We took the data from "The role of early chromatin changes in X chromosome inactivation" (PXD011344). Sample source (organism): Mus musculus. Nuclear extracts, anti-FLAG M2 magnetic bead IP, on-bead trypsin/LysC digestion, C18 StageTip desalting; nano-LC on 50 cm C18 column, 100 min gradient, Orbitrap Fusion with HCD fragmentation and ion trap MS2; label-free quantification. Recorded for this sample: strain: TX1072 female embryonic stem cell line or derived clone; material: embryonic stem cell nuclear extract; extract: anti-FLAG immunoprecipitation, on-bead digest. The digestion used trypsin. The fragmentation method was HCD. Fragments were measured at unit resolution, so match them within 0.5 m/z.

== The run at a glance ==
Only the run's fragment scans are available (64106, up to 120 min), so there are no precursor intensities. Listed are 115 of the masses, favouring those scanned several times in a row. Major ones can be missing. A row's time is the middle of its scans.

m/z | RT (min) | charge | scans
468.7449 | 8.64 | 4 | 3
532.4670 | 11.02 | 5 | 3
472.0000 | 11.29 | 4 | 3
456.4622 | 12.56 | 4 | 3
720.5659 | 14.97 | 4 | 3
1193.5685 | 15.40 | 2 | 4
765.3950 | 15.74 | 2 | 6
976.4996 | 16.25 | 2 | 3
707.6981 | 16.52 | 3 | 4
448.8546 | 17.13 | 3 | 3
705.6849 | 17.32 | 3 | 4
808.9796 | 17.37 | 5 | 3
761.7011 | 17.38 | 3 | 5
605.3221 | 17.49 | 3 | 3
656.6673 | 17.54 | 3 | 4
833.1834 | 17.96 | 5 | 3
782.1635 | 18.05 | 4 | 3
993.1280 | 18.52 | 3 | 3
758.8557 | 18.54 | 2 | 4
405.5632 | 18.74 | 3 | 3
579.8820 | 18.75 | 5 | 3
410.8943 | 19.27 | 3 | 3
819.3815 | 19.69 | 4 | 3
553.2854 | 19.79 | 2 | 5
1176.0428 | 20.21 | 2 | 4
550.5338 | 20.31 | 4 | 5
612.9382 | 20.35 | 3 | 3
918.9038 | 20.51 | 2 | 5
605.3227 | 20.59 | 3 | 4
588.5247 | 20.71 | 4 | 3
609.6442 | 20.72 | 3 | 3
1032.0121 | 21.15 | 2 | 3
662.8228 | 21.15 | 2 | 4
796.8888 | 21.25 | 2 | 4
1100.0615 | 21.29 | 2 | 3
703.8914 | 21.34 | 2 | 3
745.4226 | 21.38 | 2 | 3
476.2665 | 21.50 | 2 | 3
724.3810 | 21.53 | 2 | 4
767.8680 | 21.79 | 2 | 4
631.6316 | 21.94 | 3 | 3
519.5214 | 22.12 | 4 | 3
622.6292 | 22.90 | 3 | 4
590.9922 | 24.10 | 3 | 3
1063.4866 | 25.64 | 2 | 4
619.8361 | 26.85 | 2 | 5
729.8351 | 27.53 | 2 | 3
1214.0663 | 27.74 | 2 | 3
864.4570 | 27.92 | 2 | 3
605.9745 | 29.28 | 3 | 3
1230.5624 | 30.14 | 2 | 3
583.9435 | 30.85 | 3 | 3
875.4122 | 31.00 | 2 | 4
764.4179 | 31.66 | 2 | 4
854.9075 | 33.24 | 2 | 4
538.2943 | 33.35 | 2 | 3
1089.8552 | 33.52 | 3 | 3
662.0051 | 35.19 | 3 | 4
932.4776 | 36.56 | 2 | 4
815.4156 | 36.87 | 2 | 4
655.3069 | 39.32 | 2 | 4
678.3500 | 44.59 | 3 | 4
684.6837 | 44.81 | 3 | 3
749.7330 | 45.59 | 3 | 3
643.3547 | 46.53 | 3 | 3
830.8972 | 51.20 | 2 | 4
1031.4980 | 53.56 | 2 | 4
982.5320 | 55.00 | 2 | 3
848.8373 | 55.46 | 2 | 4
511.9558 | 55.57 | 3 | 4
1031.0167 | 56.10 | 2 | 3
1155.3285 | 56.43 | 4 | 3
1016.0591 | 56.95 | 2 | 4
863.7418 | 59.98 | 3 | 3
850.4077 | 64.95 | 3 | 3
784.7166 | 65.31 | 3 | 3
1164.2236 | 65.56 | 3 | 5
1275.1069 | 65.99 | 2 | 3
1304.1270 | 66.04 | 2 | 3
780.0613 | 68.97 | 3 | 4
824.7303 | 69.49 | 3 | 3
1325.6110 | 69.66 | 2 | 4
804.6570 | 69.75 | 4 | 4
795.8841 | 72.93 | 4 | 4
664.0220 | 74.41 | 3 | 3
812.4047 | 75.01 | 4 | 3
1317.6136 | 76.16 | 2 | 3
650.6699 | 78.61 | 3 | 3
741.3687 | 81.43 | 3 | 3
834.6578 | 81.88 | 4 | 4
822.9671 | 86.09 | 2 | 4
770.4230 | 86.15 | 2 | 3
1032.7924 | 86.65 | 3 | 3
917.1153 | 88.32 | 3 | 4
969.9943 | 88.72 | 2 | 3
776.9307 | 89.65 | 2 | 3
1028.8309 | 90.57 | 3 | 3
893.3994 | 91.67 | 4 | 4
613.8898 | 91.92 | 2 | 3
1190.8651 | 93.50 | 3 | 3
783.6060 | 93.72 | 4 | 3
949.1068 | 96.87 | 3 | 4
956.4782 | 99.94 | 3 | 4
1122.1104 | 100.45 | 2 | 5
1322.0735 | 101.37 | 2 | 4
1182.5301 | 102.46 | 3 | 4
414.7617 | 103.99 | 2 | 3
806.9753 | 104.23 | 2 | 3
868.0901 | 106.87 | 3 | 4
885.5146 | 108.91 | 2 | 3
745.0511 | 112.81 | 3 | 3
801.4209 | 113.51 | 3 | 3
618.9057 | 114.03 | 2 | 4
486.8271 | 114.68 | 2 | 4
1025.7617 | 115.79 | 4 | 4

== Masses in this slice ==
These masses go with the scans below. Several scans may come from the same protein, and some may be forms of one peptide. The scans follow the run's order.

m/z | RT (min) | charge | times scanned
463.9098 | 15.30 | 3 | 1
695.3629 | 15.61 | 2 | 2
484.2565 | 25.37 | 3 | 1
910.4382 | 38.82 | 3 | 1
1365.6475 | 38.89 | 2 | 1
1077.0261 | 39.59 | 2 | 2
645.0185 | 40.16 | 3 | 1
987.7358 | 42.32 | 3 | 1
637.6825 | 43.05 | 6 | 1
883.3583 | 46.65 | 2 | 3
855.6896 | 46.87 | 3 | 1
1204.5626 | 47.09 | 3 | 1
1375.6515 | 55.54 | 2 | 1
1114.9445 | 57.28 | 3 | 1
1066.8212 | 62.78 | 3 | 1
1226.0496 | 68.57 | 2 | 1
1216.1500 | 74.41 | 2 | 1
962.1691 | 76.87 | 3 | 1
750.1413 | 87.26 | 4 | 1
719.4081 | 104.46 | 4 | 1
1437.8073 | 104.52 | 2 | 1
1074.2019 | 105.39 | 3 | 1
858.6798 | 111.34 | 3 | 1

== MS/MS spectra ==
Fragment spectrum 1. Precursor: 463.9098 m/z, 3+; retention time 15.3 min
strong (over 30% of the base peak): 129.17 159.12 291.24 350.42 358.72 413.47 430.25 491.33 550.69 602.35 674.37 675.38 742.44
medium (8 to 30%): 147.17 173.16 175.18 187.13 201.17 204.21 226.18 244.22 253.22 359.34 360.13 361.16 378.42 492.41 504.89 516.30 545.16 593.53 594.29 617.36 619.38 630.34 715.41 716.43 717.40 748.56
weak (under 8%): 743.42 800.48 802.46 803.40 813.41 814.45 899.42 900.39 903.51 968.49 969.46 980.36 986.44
Fragment matches:
147.17 y1 +K
204.21 y2 +G
291.24 y3 +S
491.33 y5 +SL
619.38 y6 +Q
716.43 y7 +P
358.72 y7^2+
201.17 b3^2+ +LRM
516.30 b4 +D
617.36 b5 +T
674.37 b6 +G
899.42 b8 +PQ
986.44 b9 +S
550.69 b10^2+ +L
129.17 y1-18
187.13 y2-17
378.42 y8-18^2+
253.22 b2-17
968.49 b9-18
492.41 y5 isotope
675.38 b6 isotope
717.40 y7 isotope
900.39 b8 isotope
Best hit: LRMDTGPQSLSGK [0.99]
Source protein: General transcription factor IIF subunit 1 (Gtf2f1, Q3THK3)

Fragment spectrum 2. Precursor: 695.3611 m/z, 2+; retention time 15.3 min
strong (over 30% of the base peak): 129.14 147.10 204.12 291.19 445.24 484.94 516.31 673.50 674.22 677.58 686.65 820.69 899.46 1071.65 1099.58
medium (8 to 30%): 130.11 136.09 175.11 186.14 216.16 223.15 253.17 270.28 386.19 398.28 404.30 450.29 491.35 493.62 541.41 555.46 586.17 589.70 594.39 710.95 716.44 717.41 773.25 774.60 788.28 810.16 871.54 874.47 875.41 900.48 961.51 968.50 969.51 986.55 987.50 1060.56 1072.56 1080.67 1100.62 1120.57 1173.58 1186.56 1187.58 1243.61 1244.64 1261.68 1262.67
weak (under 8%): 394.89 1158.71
Same neutral mass as scan 1, in a different charge state and at about the same time. The peaks in common include scan 1's b6, b8, b9, y1, y2, y3, y5 and y7.
Fragment matches:
147.10 y1 +K
204.12 y2 +G
291.19 y3 +S
404.30 y4 +L
491.35 y5 +S
716.44 y7 +PQ
874.47 y9 +TG
1120.57 y11 +MD
270.28 b2 +LR
516.31 b4 +MD
674.22 b6 +TG
899.46 b8 +PQ
450.29 b8^2+
986.55 b9 +S
1099.58 b10 +L
1186.56 b11 +S
1243.61 b12 +G
129.14 y1-18
186.14 y2-18
253.17 b2-17
968.50 b9-18
1158.71 a11
386.19 b7^2+ or y4-18
686.65 precursor-18^2+
875.41 y9 isotope
900.48 b8 isotope
987.50 b9 isotope
1100.62 b10 isotope
1187.58 b11 isotope
1244.64 b12 isotope
Best hit: LRMDTGPQSLSGK [0.99]
Source protein: General transcription factor IIF subunit 1 (Gtf2f1, Q3THK3)

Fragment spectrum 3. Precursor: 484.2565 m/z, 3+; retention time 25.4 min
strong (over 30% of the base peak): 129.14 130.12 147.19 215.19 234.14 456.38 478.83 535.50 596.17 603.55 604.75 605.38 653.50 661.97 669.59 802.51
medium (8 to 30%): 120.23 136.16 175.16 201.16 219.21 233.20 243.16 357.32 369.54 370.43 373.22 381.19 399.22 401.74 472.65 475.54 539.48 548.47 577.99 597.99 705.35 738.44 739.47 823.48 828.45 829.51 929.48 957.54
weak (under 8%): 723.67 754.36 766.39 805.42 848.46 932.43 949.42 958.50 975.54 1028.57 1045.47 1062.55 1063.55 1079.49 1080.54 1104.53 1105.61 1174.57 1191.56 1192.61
Fragment matches:
147.19 y1 +K
661.97 y11^2+
373.22 b3 +KMI
957.54 b8
1104.53 b9 +F
129.14 y1-18
401.74 b7-18^2+
243.16 b2-17 or y2-17
381.19 y6-17^2+ or y6-18^2+
596.17 y10^2+ or b10^2+
120.23 imm. F
958.50 b8 isotope
Best hit: KMIGDKM[Oxidation]HFSLK [0.60]
Source protein: General transcription factor IIF subunit 1 (Gtf2f1, Q3THK3), if the peptide is right

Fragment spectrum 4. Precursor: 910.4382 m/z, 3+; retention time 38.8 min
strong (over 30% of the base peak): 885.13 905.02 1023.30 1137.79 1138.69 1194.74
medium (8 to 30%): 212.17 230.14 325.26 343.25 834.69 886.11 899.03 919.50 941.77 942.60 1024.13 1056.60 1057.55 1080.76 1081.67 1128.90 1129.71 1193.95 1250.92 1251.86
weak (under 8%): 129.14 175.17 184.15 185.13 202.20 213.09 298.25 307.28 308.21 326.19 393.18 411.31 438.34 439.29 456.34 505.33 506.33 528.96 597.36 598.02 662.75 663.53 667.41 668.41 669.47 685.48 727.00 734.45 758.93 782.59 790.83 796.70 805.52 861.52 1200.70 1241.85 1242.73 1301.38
Fragment matches:
175.17 y1 +R
505.33 y4 +MAQ
734.45 y7 +ASA
805.52 y8 +A
919.50 y9 +N
1056.60 y10 +H
528.96 y10^2+
597.36 y11^2+ +H
727.00 y13^2+ +QM
834.69 y15^2+ +SQ
885.13 y16^2+ +T
941.77 y17^2+ +I
1023.30 y18^2+ +Y
1080.76 y19^2+ +D
1137.79 y20^2+ +N
1193.95 y21^2+ +I
1250.92 y22^2+ +I
1301.38 y23^2+ +T
230.14 b2 +QT
343.25 b3 +I
456.34 b4 +I
685.48 b6 +ND
212.17 b2-18
325.26 b3-18
438.34 b4-18
439.29 b4-17
667.41 b6-18
668.41 b6-17
202.20 a2
1128.90 y20-18^2+ or y20-17^2+
669.47 b6-17 isotope
1057.55 y10 isotope
Best hit: QTIINDYITSQQMHHNAASAMAQR [0.99]
Source protein: Nuclear receptor corepressor 2 (Ncor2, Q9WU42)

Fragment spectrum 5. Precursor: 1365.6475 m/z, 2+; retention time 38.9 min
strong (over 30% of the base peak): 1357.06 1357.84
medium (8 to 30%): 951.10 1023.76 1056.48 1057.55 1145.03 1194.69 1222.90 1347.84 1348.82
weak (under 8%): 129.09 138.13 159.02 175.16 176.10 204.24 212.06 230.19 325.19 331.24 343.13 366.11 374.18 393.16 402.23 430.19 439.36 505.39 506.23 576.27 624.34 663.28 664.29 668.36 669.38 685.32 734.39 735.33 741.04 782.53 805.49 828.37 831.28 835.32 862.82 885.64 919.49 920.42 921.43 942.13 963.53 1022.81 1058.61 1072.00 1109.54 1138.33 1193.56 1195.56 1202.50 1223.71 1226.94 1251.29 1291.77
Fragment matches:
175.16 y1 +R
374.18 y3 +AQ
505.39 y4 +M
576.27 y5 +A
663.28 y6 +S
734.39 y7 +A
805.49 y8 +A
919.49 y9 +N
1056.48 y10 +H
1193.56 y11 +H
942.13 y17^2+
1023.76 y18^2+ +Y
1194.69 y21^2+ +IND
1251.29 y22^2+ +I
230.19 b2 +QT
343.13 b3 +I
685.32 b6 +IND
212.06 b2-18
325.19 b3-18
439.36 b4-17
668.36 b6-17
1357.06 precursor-18^2+
735.33 y7 isotope
Best hit: QTIINDYITSQQ[Deamidated]MHHNAASAMAQR [0.35] or QTIINDYITSQ[Deamidated]QMHHNAASAMAQR [0.35] or QTIINDYITSQQMHHN[Deamidated]AASAMAQR [0.10]
Too few site-determining ions to place the modification firmly.
Source protein: Nuclear receptor corepressor 2 (Ncor2, Q9WU42), if the peptide is right

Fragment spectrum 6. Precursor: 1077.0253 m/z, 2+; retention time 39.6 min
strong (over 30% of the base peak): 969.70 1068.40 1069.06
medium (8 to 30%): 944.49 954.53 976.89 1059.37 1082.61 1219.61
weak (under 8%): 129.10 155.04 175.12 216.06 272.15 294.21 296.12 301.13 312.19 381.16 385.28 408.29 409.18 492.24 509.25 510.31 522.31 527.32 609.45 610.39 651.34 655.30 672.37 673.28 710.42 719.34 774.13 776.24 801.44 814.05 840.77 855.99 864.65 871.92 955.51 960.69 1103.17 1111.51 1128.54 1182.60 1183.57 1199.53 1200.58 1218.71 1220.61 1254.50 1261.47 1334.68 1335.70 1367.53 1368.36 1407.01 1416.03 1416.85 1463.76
Fragment matches:
175.12 y1 +R
272.15 y2 +P
385.28 y3 +L
522.31 y4 +H
609.45 y5 +S
710.42 y6 +T
954.53 y8 +PF
1082.61 y10 +GA
1219.61 y11 +H
610.39 y11^2+
1334.68 y12 +D
814.05 y14^2+ +YE
864.65 y15^2+ +T
969.70 y17^2+ +PL
1128.54 b10
1199.53 b11 +A
509.25 b5-18
510.31 b5-17
1182.60 b11-17
1068.40 precursor-18^2+
955.51 y8 isotope
1183.57 b11-17 isotope
1200.58 b11 isotope
1220.61 y11 isotope
1335.70 y12 isotope
Best hit: QSPLTYEDHGAPFTSHLPR [0.99]
Source protein: Nuclear receptor corepressor 2 (Ncor2, Q9WU42)

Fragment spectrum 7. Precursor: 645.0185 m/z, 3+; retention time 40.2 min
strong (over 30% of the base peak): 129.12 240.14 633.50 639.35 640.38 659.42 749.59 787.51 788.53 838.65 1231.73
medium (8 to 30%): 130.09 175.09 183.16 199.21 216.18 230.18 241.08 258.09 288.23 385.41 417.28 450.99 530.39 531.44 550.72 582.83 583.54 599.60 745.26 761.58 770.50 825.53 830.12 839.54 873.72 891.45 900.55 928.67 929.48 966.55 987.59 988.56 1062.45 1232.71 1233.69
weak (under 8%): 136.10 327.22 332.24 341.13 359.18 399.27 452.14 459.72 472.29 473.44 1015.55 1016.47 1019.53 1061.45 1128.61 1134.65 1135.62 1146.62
Fragment matches:
175.09 y1 +R
288.23 y2 +L
417.28 y3 +E
530.39 y4 +L
659.42 y5 +E
787.51 y6 +Q
900.55 y7 +I
450.99 y7^2+
987.59 y8 +S
1134.65 y9 +F
1231.73 y10 +P
838.65 y14^2+
258.09 b2 +EK
359.18 b3 +T
1146.62 b10
399.27 y3-18
770.50 y6-17
240.14 b2-18
341.13 b3-18
929.48 b8-17
1015.55 b9-18
1128.61 b10-18
230.18 a2
639.35 precursor-18^3+
531.44 y4 isotope
788.53 y6 isotope
988.56 y8 isotope
1016.47 b9-18 isotope
1135.62 y9 isotope
1232.71 y10 isotope
Best hit: EKTQSKPFSIQELELR [0.99]
Source protein: Nuclear receptor corepressor 2 (Ncor2, Q9WU42)

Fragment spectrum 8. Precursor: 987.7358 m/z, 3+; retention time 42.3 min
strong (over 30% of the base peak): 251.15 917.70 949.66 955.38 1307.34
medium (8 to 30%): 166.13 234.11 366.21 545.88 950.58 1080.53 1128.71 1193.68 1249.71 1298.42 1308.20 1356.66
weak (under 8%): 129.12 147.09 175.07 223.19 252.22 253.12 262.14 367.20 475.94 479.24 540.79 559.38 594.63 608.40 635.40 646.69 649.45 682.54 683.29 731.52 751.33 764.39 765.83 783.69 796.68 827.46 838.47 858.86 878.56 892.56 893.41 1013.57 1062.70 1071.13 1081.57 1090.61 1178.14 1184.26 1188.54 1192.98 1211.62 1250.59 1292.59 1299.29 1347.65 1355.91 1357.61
Fragment matches:
147.09 y1 +K
234.11 y2 +S
635.40 y6
764.39 y7 +E
559.38 y10^2+ +S[Phospho]GE
1188.54 y11 +A
731.52 y14^2+ +ASD
251.15 b2 +IH
366.21 b3 +D
479.24 b4 +L
608.40 b5 +E
838.47 b7 +DD
1080.53 b9 +LE
540.79 b9^2+
1211.62 b10 +M
129.12 y1-18
545.88 y11-98^2+
1292.59 y13-98
646.69 y13-98^2+
682.54 y14-98^2+
892.56 y18-98^2+
1013.57 y20-98^2+
1071.13 y21-98^2+
1128.71 y22-98^2+
1249.71 y24-98^2+
1307.34 y25-98^2+
917.70 y26-98^3+
223.19 a2
1298.42 y24^2+ or b11
955.38 precursor-98^3+
367.20 b3 isotope
1081.57 b9 isotope
Best hit: IHDLEDDLEMSSDASDAS[Phospho]GEEGSRTSK [0.98]
Source protein: General transcription factor IIF subunit 1 (Gtf2f1, Q3THK3)

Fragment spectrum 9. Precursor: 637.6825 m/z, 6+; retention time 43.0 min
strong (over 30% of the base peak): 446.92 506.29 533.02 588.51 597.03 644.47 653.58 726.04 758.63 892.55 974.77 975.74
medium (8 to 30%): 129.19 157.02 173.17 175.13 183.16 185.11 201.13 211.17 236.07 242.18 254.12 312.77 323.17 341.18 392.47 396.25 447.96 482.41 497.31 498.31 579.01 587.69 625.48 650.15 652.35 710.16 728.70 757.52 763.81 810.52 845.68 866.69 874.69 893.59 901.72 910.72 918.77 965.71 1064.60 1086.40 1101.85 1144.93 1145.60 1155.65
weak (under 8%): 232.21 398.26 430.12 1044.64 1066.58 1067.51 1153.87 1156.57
Fragment matches:
175.13 y1 +R
497.31 y4 +GHQ
625.48 y5 +K
398.26 y7^2+ +GI
892.55 y8 +P
446.92 y8^2+
482.41 y9^2+ +A
1064.60 y10 +T
533.02 y10^2+
597.03 y11^2+ +Q
653.58 y12^2+ +L
710.16 y13^2+ +L
758.63 y14^2+ +P
845.68 y16^2+ +SS
810.52 y23^3+
201.13 b2 +LS
910.72 b17^2+
974.77 b18^2+ +Q
1153.87 b22^2+
183.16 b2-18
254.12 b3-18
965.71 b18-18^2+
173.17 a2
652.35 a7
893.59 y8 isotope
Best hit: LSAEAAHLPHLRPLPESQPSSSPLLQTAPGIKGHQR [0.90]
Source protein: Nuclear receptor corepressor 2 (Ncor2, Q9WU42)

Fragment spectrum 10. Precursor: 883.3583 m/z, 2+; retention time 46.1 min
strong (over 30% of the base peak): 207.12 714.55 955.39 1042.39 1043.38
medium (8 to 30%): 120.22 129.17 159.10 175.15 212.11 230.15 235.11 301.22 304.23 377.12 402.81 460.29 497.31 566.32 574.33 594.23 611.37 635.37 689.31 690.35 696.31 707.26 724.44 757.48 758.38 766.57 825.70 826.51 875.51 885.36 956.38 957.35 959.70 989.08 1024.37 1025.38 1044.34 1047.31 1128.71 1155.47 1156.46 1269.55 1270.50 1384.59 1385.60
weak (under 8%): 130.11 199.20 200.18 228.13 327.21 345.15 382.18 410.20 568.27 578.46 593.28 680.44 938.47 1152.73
Fragment matches:
1042.39 y9
1269.55 y12 +AGV
635.37 y12^2+
1384.59 y13 +D
757.48 y14^2+ +E
382.18 b3 +HDE
497.31 b4 +D
724.44 b7 +AGV
956.38 b9 +EC
228.13 y2-18
235.11 b2-18
938.47 b9-18
696.31 a7
1025.38 b10-18 or y9-17
957.35 b9 isotope
1270.50 y12 isotope
1385.60 y13 isotope
Best hit: HDEDAGVECSHQDPNL [0.90]
Source protein: HHIP-like protein 1 (Hhipl1, Q14DK5)

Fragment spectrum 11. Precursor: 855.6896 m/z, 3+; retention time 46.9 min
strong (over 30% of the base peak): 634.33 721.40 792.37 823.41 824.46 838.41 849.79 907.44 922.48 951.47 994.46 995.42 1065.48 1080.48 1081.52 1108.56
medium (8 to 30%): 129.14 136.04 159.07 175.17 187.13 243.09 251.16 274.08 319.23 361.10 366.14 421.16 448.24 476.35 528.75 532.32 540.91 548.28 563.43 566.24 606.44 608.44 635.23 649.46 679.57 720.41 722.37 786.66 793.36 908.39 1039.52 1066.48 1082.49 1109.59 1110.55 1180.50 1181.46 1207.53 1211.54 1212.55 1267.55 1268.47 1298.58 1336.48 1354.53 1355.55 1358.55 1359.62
Compared with scan 8, this peptide measures about 396.14 Da lighter. The peaks in common include that scan's b2, b3, b5, b7, b9, b9^2+ and b10. Moved by the same mass: scan 8's y11 to 792.37 (y8 here).
Fragment matches:
175.17 y1 +R
319.23 y3 +GS
448.24 y4 +E
634.33 y6 +GE
721.40 y7 +S
792.37 y8 +A
907.44 y9 +D
994.46 y10 +S
1065.48 y11 +A
1180.50 y12 +D
1267.55 y13 +S
1354.53 y14 +S
251.16 b2 +IH
366.14 b3 +D
608.44 b5 +LE
838.41 b7 +DD
951.47 b8 +L
476.35 b8^2+
1080.48 b9 +E
540.91 b9^2+
1211.54 b10 +M
606.44 b10^2+
1298.58 b11 +S
786.66 b14^2+ +SDA
849.79 precursor-18^3+
635.23 y6 isotope
722.37 y7 isotope
793.36 y8 isotope
908.39 y9 isotope
995.42 y10 isotope
1066.48 y11 isotope
1081.52 b9 isotope
1181.46 y12 isotope
1212.55 b10 isotope
1268.47 y13 isotope
1355.55 y14 isotope
Best hit: IHDLEDDLEMSSDASDASGEEGSR [0.99]
Source protein: General transcription factor IIF subunit 1 (Gtf2f1, Q3THK3)

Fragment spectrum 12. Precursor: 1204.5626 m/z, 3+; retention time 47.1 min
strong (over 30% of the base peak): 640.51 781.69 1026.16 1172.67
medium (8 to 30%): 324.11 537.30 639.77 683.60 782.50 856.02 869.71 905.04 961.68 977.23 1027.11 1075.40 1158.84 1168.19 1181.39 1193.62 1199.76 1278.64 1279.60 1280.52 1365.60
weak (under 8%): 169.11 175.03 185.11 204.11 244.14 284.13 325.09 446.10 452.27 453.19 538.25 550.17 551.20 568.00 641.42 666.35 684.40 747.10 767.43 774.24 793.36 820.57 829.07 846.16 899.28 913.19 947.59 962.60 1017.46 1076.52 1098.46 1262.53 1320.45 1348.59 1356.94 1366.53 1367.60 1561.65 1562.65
Fragment matches:
175.03 y1 +R
537.30 y5
666.35 y6 +E
767.43 y7 +T
1181.39 y11
1278.64 y12 +P
639.77 y12^2+
1365.60 y13 +S
683.60 y13^2+
1561.65 y15 +PV
781.69 y15^2+
244.14 b2 +RS
284.13 b5^2+ +PEP
1262.53 b11
869.71 b16^2+
905.04 b17^2+ +A
961.68 b18^2+ +I
324.11 b3-17
452.27 b4-18
453.19 b4-17
550.17 b5-17
820.57 b16-98^2+
856.02 b17-98^2+
977.23 b19-98^2+
1075.40 b21-98^2+
1158.84 b22-18^2+
1026.16 b19^2+ or b29^3+
538.25 y5 isotope
551.20 b5-17 isotope
1279.60 y12 isotope
1366.53 y13 isotope
1562.65 y15 isotope
Best hit: RSPEPSKTS[Phospho]VLGSSEDAIEPVSPPEGMTEPGHAR [0.35] or RS[Phospho]PEPSKTSVLGSSEDAIEPVSPPEGMTEPGHAR [0.15] or RSPEPSKTSVLGSS[Phospho]EDAIEPVSPPEGMTEPGHAR [0.15] or RSPEPSKT[Phospho]SVLGSSEDAIEPVSPPEGMTEPGHAR [0.15]
Too few site-determining ions to place the modification firmly.
Source protein: Nuclear receptor corepressor 2 (Ncor2, Q9WU42), if the peptide is right

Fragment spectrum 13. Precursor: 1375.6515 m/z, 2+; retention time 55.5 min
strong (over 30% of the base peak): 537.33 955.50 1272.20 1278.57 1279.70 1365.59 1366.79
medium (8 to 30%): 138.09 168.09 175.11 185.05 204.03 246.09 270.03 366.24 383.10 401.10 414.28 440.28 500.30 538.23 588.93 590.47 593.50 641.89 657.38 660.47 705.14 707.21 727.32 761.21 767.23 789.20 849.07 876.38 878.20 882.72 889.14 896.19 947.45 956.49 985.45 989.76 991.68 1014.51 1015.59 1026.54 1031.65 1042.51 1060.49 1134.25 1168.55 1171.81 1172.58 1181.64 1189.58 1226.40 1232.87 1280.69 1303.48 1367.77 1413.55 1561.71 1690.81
Fragment matches:
175.11 y1 +R
246.09 y2 +A
537.33 y5 +PGH
955.50 y9
1181.64 y11 +PE
1278.57 y12 +P
1365.59 y13 +S
1561.71 y15 +PV
1690.81 y16 +E
876.38 b9
947.45 b10 +A
1060.49 b11 +I
1189.58 b12 +E
366.24 y3-17
1042.51 b11-18
1172.58 b12-17
383.10 y3 or b4-18
440.28 y4 or b5-18
1366.79 precursor-18^2+
538.23 y5 isotope
956.49 y9 isotope
1279.70 y12 isotope
Best hit: TSVLGSSEDAIEPVSPPEGMTEPGHAR [0.99]
Source protein: Nuclear receptor corepressor 2 (Ncor2, Q9WU42)

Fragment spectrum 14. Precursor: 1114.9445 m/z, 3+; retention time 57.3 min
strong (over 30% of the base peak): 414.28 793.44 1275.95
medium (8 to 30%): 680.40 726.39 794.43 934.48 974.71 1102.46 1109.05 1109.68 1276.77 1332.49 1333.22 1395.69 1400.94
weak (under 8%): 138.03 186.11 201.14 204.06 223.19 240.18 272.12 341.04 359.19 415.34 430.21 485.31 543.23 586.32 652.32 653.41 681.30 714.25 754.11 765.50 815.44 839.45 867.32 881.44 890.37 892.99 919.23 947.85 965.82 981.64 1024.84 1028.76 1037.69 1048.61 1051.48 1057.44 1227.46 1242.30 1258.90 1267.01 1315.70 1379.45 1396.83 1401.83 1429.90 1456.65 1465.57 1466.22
Compared with scan 9, this peptide measures about 478.24 Da lighter. Shared peaks include that scan's b2 and b18^2+. Moved by the same mass: scan 9's y8 to 414.28 (y4 here), y10 to 586.32 (y6 here).
Fragment matches:
414.28 y4
485.31 y5 +A
586.32 y6 +T
1037.69 y10
1395.69 y14
919.23 y18^2+
1102.46 y21^2+ +RPL
1275.95 y24^2+ +PHL
1332.49 y25^2+ +L
1400.94 y26^2+ +H
934.48 y26^3+
201.14 b2 +LS
272.12 b3 +A
543.23 b6 +EAA
680.40 b7 +H
793.44 b8 +L
890.37 b9 +P
974.71 b18^2+
1258.90 b24^2+
1379.45 b26^2+ +LQ
1429.90 b27^2+ +T
652.32 a7
1109.05 precursor-18^3+
415.34 y4 isotope
681.30 b7 isotope
794.43 b8 isotope
1396.83 y14 isotope
Best hit: LSAEAAHLPHLRPLPESQPSSSPLLQTAPGIK [0.98]
Source protein: Nuclear receptor corepressor 2 (Ncor2, Q9WU42)

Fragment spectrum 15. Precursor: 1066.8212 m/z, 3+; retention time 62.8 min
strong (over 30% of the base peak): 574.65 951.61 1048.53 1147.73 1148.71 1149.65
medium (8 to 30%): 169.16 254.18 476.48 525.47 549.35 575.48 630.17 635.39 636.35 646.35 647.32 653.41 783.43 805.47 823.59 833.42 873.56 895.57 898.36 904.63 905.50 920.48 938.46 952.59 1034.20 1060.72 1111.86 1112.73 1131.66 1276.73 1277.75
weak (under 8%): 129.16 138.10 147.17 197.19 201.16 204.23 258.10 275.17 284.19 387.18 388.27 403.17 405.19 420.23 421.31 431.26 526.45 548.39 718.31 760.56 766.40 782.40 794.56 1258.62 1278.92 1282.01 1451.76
Fragment matches:
147.17 y1 +K
275.17 y2 +Q
138.10 y2^2+
388.27 y3 +L
525.47 y4 +H
653.41 y5 +Q
823.59 y7 +GI
951.61 y9 +GA
476.48 y9^2+
1147.73 y11 +PV
574.65 y11^2+
1276.73 y12 +E
129.16 y1-18
635.39 y5-18
805.47 y7-18
1258.62 b13-18
526.45 y4 isotope
952.59 y9 isotope
1148.71 y11 isotope
1277.75 y12 isotope
Best hit: SPCSSTEPLCSPSESDSDLEPVGAGIQHLQK [0.90]
Source protein: Protein PIMREG (Pimreg, Q8BFY7)

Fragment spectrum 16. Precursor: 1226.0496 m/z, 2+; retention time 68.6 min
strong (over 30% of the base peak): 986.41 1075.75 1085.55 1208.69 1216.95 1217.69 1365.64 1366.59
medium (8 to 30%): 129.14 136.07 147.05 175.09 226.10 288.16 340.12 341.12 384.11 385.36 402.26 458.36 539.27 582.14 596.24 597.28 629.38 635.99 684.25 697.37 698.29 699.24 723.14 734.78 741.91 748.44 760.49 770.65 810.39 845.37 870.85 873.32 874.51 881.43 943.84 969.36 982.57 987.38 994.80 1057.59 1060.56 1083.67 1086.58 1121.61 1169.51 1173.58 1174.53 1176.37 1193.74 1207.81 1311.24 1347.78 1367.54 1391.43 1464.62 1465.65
Fragment matches:
175.09 y1 +R
288.16 y2 +L
629.38 y5 +NIN
760.49 y6 +M
1060.56 y8 +NW
1365.64 y11 +SCD
1464.62 y12 +V
1075.75 y18^2+
1173.58 b11
1391.43 b13 +CD
384.11 b4-18
969.36 b9-18
385.36 b4-17 or y3-17
402.26 y3 or b4
1216.95 precursor-18^2+
136.07 imm. Y
1366.59 y11 isotope
1465.65 y12 isotope
Best hit: NGETYN[Deamidated]GHLVSCDNWMNINLR [0.45] or N[Deamidated]GETYNGHLVSCDNWMNINLR [0.40]
Too few site-determining ions to place the modification firmly.
Source protein: U6 snRNA-associated Sm-like protein LSm4 (Lsm4, Q9QXA5)

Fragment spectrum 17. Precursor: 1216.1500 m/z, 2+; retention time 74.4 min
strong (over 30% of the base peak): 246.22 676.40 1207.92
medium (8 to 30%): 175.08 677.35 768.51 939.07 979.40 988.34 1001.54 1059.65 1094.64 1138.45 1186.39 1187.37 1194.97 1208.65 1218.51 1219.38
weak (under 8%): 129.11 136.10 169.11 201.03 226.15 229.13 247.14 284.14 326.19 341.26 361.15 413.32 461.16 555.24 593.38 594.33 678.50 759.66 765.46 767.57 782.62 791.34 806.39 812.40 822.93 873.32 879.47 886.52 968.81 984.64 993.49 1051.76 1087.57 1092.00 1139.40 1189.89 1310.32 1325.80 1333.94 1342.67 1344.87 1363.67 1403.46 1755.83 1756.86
Fragment matches:
175.08 y1 +R
246.22 y2 +A
361.15 y3 +D
676.40 y6 +IMA
791.34 y7 +D
1001.54 y9 +PL
1138.45 y10 +H
939.07 y17^2+
1059.65 y20^2+ +GSP
201.03 b2 +SI
768.51 b8
229.13 y2-17
886.52 y8-18
677.35 y6 isotope
1139.40 y10 isotope
Best hit: SIIGSPGRPFPALHPLDIMADAR [0.99]
Source protein: Nuclear receptor corepressor 2 (Ncor2, Q9WU42)

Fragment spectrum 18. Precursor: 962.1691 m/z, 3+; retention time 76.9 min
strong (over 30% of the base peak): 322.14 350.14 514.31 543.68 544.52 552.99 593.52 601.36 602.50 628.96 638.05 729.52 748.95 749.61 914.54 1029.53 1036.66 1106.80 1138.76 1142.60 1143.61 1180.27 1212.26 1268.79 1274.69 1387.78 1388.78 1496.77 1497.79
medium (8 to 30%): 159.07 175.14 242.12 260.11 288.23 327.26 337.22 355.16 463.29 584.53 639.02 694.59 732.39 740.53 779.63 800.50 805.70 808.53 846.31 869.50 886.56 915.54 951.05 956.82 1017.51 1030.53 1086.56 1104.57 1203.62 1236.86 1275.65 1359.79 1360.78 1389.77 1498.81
Fragment matches:
175.14 y1 +R
288.23 y2 +L
514.31 y4 +PE
601.36 y5 +S
729.52 y6 +Q
800.50 y7 +A
914.54 y8 +N
1029.53 y9 +D
1142.60 y10 +L
1496.77 y14
748.95 y14^2+
805.70 y15^2+ +L
1017.51 b9
1104.57 b10 +S
552.99 b10^2+
1203.62 b11 +V
1274.69 b12 +A
638.05 b12^2+
1387.78 b13 +L
694.59 b13^2+
1086.56 b10-18
915.54 y8 isotope
1030.53 y9 isotope
1143.61 y10 isotope
1275.65 b12 isotope
1388.78 b13 isotope
1497.79 y14 isotope
Best hit: SNQGRPYTLSVALPGSILDNAQSPELR via the M+1 peak [0.85]
Source protein: 28S rRNA (uridine-N(3))-methyltransferase (Spout1, Q3UHX9)

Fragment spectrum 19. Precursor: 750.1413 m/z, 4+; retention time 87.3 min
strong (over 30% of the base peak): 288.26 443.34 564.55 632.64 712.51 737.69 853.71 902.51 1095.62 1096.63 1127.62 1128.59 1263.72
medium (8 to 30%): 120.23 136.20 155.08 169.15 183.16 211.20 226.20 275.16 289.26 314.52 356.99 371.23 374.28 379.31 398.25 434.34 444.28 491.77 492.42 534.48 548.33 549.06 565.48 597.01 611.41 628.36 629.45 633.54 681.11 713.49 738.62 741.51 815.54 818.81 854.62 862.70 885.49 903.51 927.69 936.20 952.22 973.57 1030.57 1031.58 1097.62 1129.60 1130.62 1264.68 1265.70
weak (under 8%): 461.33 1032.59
Fragment matches:
288.26 y2 +LR
712.51 y6
356.99 y6^2+
815.54 y7 +C
902.51 y8 +S
973.57 y9 +A
1030.57 y10 +G
1127.62 y11 +P
564.55 y11^2+
952.22 y18^2+
275.16 b2 +HH
628.36 b5 +PQQ
741.51 b6 +L
371.23 b6^2+
885.49 b8 +SG
443.34 b8^2+
491.77 b9^2+ +P
1095.62 b10 +L
548.33 b10^2+
597.01 b11^2+ +P
1263.72 b12 +A
632.64 b12^2+
681.11 b13^2+ +P
737.69 b14^2+ +L
862.70 b16^2+ +YS
936.20 b17^2+ +F
611.41 b5-17
853.71 b16-18^2+
120.23 imm. F
136.20 imm. Y
713.49 y6 isotope
1031.58 y10 isotope
1096.63 b10 isotope
1128.59 y11 isotope
1264.68 b12 isotope
Best hit: HHPQQLSGPLPAPLYSFPGASCPVLDLR [0.99]
Source protein: Nuclear receptor corepressor 2 (Ncor2, Q9WU42)

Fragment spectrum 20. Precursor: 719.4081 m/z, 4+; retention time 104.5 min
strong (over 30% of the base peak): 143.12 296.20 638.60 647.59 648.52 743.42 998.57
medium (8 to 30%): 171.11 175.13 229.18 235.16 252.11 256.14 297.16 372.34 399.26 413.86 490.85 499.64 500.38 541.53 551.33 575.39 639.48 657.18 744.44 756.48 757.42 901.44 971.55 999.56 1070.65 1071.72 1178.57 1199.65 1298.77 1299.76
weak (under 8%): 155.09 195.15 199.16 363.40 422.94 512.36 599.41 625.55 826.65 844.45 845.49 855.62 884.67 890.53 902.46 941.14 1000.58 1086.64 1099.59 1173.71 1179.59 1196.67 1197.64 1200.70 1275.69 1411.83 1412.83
Fragment matches:
175.13 y1 +R
575.39 y5
743.42 y7 +PA
372.34 y7^2+
844.45 y8 +T
422.94 y8^2+
901.44 y9 +G
998.57 y10 +P
1099.59 y11 +T
1196.67 y12 +P
647.59 y13^2+ +P
171.11 b2 +GI
399.26 b4 +ID
512.36 b5 +L
599.41 b6 +S
1173.71 b11
1178.57 y12-18
1275.69 y13-18
143.12 a2
256.14 a3
413.86 b8^2+ or y8-18^2+
744.44 y7 isotope
902.46 y9 isotope
999.56 y10 isotope
Best hit: GIIDLSQVPHLPVLVPPTPGTPATAIDR [0.99]
Source protein: Nuclear receptor corepressor 2 (Ncor2, Q9WU42)

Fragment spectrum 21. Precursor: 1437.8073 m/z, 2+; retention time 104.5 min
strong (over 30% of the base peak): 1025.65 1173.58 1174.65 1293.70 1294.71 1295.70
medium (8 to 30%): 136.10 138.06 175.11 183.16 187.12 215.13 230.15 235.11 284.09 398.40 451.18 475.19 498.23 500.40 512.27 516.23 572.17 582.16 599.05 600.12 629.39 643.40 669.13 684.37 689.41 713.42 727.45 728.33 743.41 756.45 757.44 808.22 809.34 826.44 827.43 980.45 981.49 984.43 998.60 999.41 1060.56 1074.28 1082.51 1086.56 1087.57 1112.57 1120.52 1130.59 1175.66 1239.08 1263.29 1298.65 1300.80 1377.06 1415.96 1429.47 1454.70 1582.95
The same neutral mass as scan 20, at another charge and at about the same time. Recurring here: that scan's b5, b11, y1, y7 and y10.
Fragment matches:
175.11 y1 +R
743.41 y7
998.60 y10 +PGT
1293.70 y13 +PPT
284.09 b3 +GII
512.27 b5 +DL
727.45 b7 +SQ
826.44 b8 +V
1060.56 b10 +PH
1173.58 b11 +L
629.39 y6-17
981.49 y10-17
1082.51 y11-17
Best hit: GIIDLSQVPHLPVLVPPTPGTPATAIDR [0.90]
Source protein: Nuclear receptor corepressor 2 (Ncor2, Q9WU42)

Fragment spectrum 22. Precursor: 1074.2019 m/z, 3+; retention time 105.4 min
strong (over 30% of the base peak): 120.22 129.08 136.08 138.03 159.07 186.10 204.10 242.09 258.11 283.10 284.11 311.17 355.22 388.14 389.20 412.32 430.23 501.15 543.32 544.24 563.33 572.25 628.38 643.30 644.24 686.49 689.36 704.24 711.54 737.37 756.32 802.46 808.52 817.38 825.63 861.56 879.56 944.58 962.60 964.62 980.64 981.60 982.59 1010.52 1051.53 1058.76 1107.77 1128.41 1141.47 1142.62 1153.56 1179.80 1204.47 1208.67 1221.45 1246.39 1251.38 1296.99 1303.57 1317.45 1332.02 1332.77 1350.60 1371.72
Fragment matches:
1010.52 y8
1107.77 y9 +P
1350.60 y11 +EN
825.63 y14^2+ +SVL
1246.39 y22^2+
1296.99 y23^2+ +T
311.17 b2 +YF
412.32 b3 +T
628.38 b5 +SE
129.08 y1-18
283.10 a2
120.22 imm. F
136.08 imm. Y
159.07 imm. W
Best hit: YFTSETDDIANLEASVLENPSHVQLWLK via the M+1 peak [0.90]
Source protein: Zinc finger, C3H1-type containing (Zfc3h1, B2RT41)

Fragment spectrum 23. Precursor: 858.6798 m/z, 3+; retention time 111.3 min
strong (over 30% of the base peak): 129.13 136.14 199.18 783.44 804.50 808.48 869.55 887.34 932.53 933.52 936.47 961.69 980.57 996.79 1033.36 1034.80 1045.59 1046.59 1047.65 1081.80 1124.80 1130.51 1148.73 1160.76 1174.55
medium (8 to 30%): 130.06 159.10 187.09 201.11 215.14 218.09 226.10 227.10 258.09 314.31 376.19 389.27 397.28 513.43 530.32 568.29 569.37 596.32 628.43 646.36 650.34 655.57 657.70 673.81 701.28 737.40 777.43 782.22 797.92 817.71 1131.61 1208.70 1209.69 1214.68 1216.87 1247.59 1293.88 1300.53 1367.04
Fragment matches: no assignments
Best hit: no confident match

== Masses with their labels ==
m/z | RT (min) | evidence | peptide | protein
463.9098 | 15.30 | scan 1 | LRMDTGPQSLSGK | Gtf2f1
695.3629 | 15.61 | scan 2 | LRMDTGPQSLSGK | Gtf2f1
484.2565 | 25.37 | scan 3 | KMIGDKM[Oxidation]HFSLK (uncertain) | Gtf2f1, if the peptide is right
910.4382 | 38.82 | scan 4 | QTIINDYITSQQMHHNAASAMAQR | Ncor2
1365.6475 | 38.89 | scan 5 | QTIINDYITSQQ[Deamidated]MHHNAASAMAQR (only a guess) | Ncor2, if the peptide is right
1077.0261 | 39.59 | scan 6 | QSPLTYEDHGAPFTSHLPR | Ncor2
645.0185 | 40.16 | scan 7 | EKTQSKPFSIQELELR | Ncor2
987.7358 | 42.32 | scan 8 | IHDLEDDLEMSSDASDAS[Phospho]GEEGSRTSK | Gtf2f1
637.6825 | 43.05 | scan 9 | LSAEAAHLPHLRPLPESQPSSSPLLQTAPGIKGHQR | Ncor2
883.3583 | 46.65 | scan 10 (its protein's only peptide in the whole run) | HDEDAGVECSHQDPNL | Hhipl1 (rests on one peptide)
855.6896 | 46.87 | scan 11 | IHDLEDDLEMSSDASDASGEEGSR | Gtf2f1
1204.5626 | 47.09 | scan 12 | RSPEPSKTS[Phospho]VLGSSEDAIEPVSPPEGMTEPGHAR (only a guess) | Ncor2, if the peptide is right
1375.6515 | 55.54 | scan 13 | TSVLGSSEDAIEPVSPPEGMTEPGHAR | Ncor2
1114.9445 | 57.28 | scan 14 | LSAEAAHLPHLRPLPESQPSSSPLLQTAPGIK | Ncor2
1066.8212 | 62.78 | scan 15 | SPCSSTEPLCSPSESDSDLEPVGAGIQHLQK | Pimreg
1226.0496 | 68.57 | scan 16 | NGETYN[Deamidated]GHLVSCDNWMNINLR (site uncertain) | Lsm4
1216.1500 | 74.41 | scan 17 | SIIGSPGRPFPALHPLDIMADAR | Ncor2
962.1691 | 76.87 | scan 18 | SNQGRPYTLSVALPGSILDNAQSPELR via the M+1 peak | Spout1
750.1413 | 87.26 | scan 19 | HHPQQLSGPLPAPLYSFPGASCPVLDLR | Ncor2
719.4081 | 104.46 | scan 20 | GIIDLSQVPHLPVLVPPTPGTPATAIDR | Ncor2
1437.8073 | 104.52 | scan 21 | GIIDLSQVPHLPVLVPPTPGTPATAIDR | Ncor2
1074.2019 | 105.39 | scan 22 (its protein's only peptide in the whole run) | YFTSETDDIANLEASVLENPSHVQLWLK via the M+1 peak | Zfc3h1 (rests on one peptide)
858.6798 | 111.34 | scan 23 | unlabelled | -

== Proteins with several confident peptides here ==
- Scans 1, 2, 8 and 11: 3 peptides of General transcription factor IIF subunit 1 (Gtf2f1, Q3THK3). These scans cover residues 207-233 and 423-435 of its 508 residues. Scan 3 may belong here too.
- Scans 4, 6, 7, 9, 13, 14, 17, 19, 20 and 21: 9 peptides of Nuclear receptor corepressor 2 (Ncor2, Q9WU42). These scans cover residues 1445-1467, 1508-1526, 1654-1677, 1701-1728, 1978-1993, 2051-2086, 2105-2132 and 2167-2193 of its 2472 residues. Scans 5 and 12 may belong here too.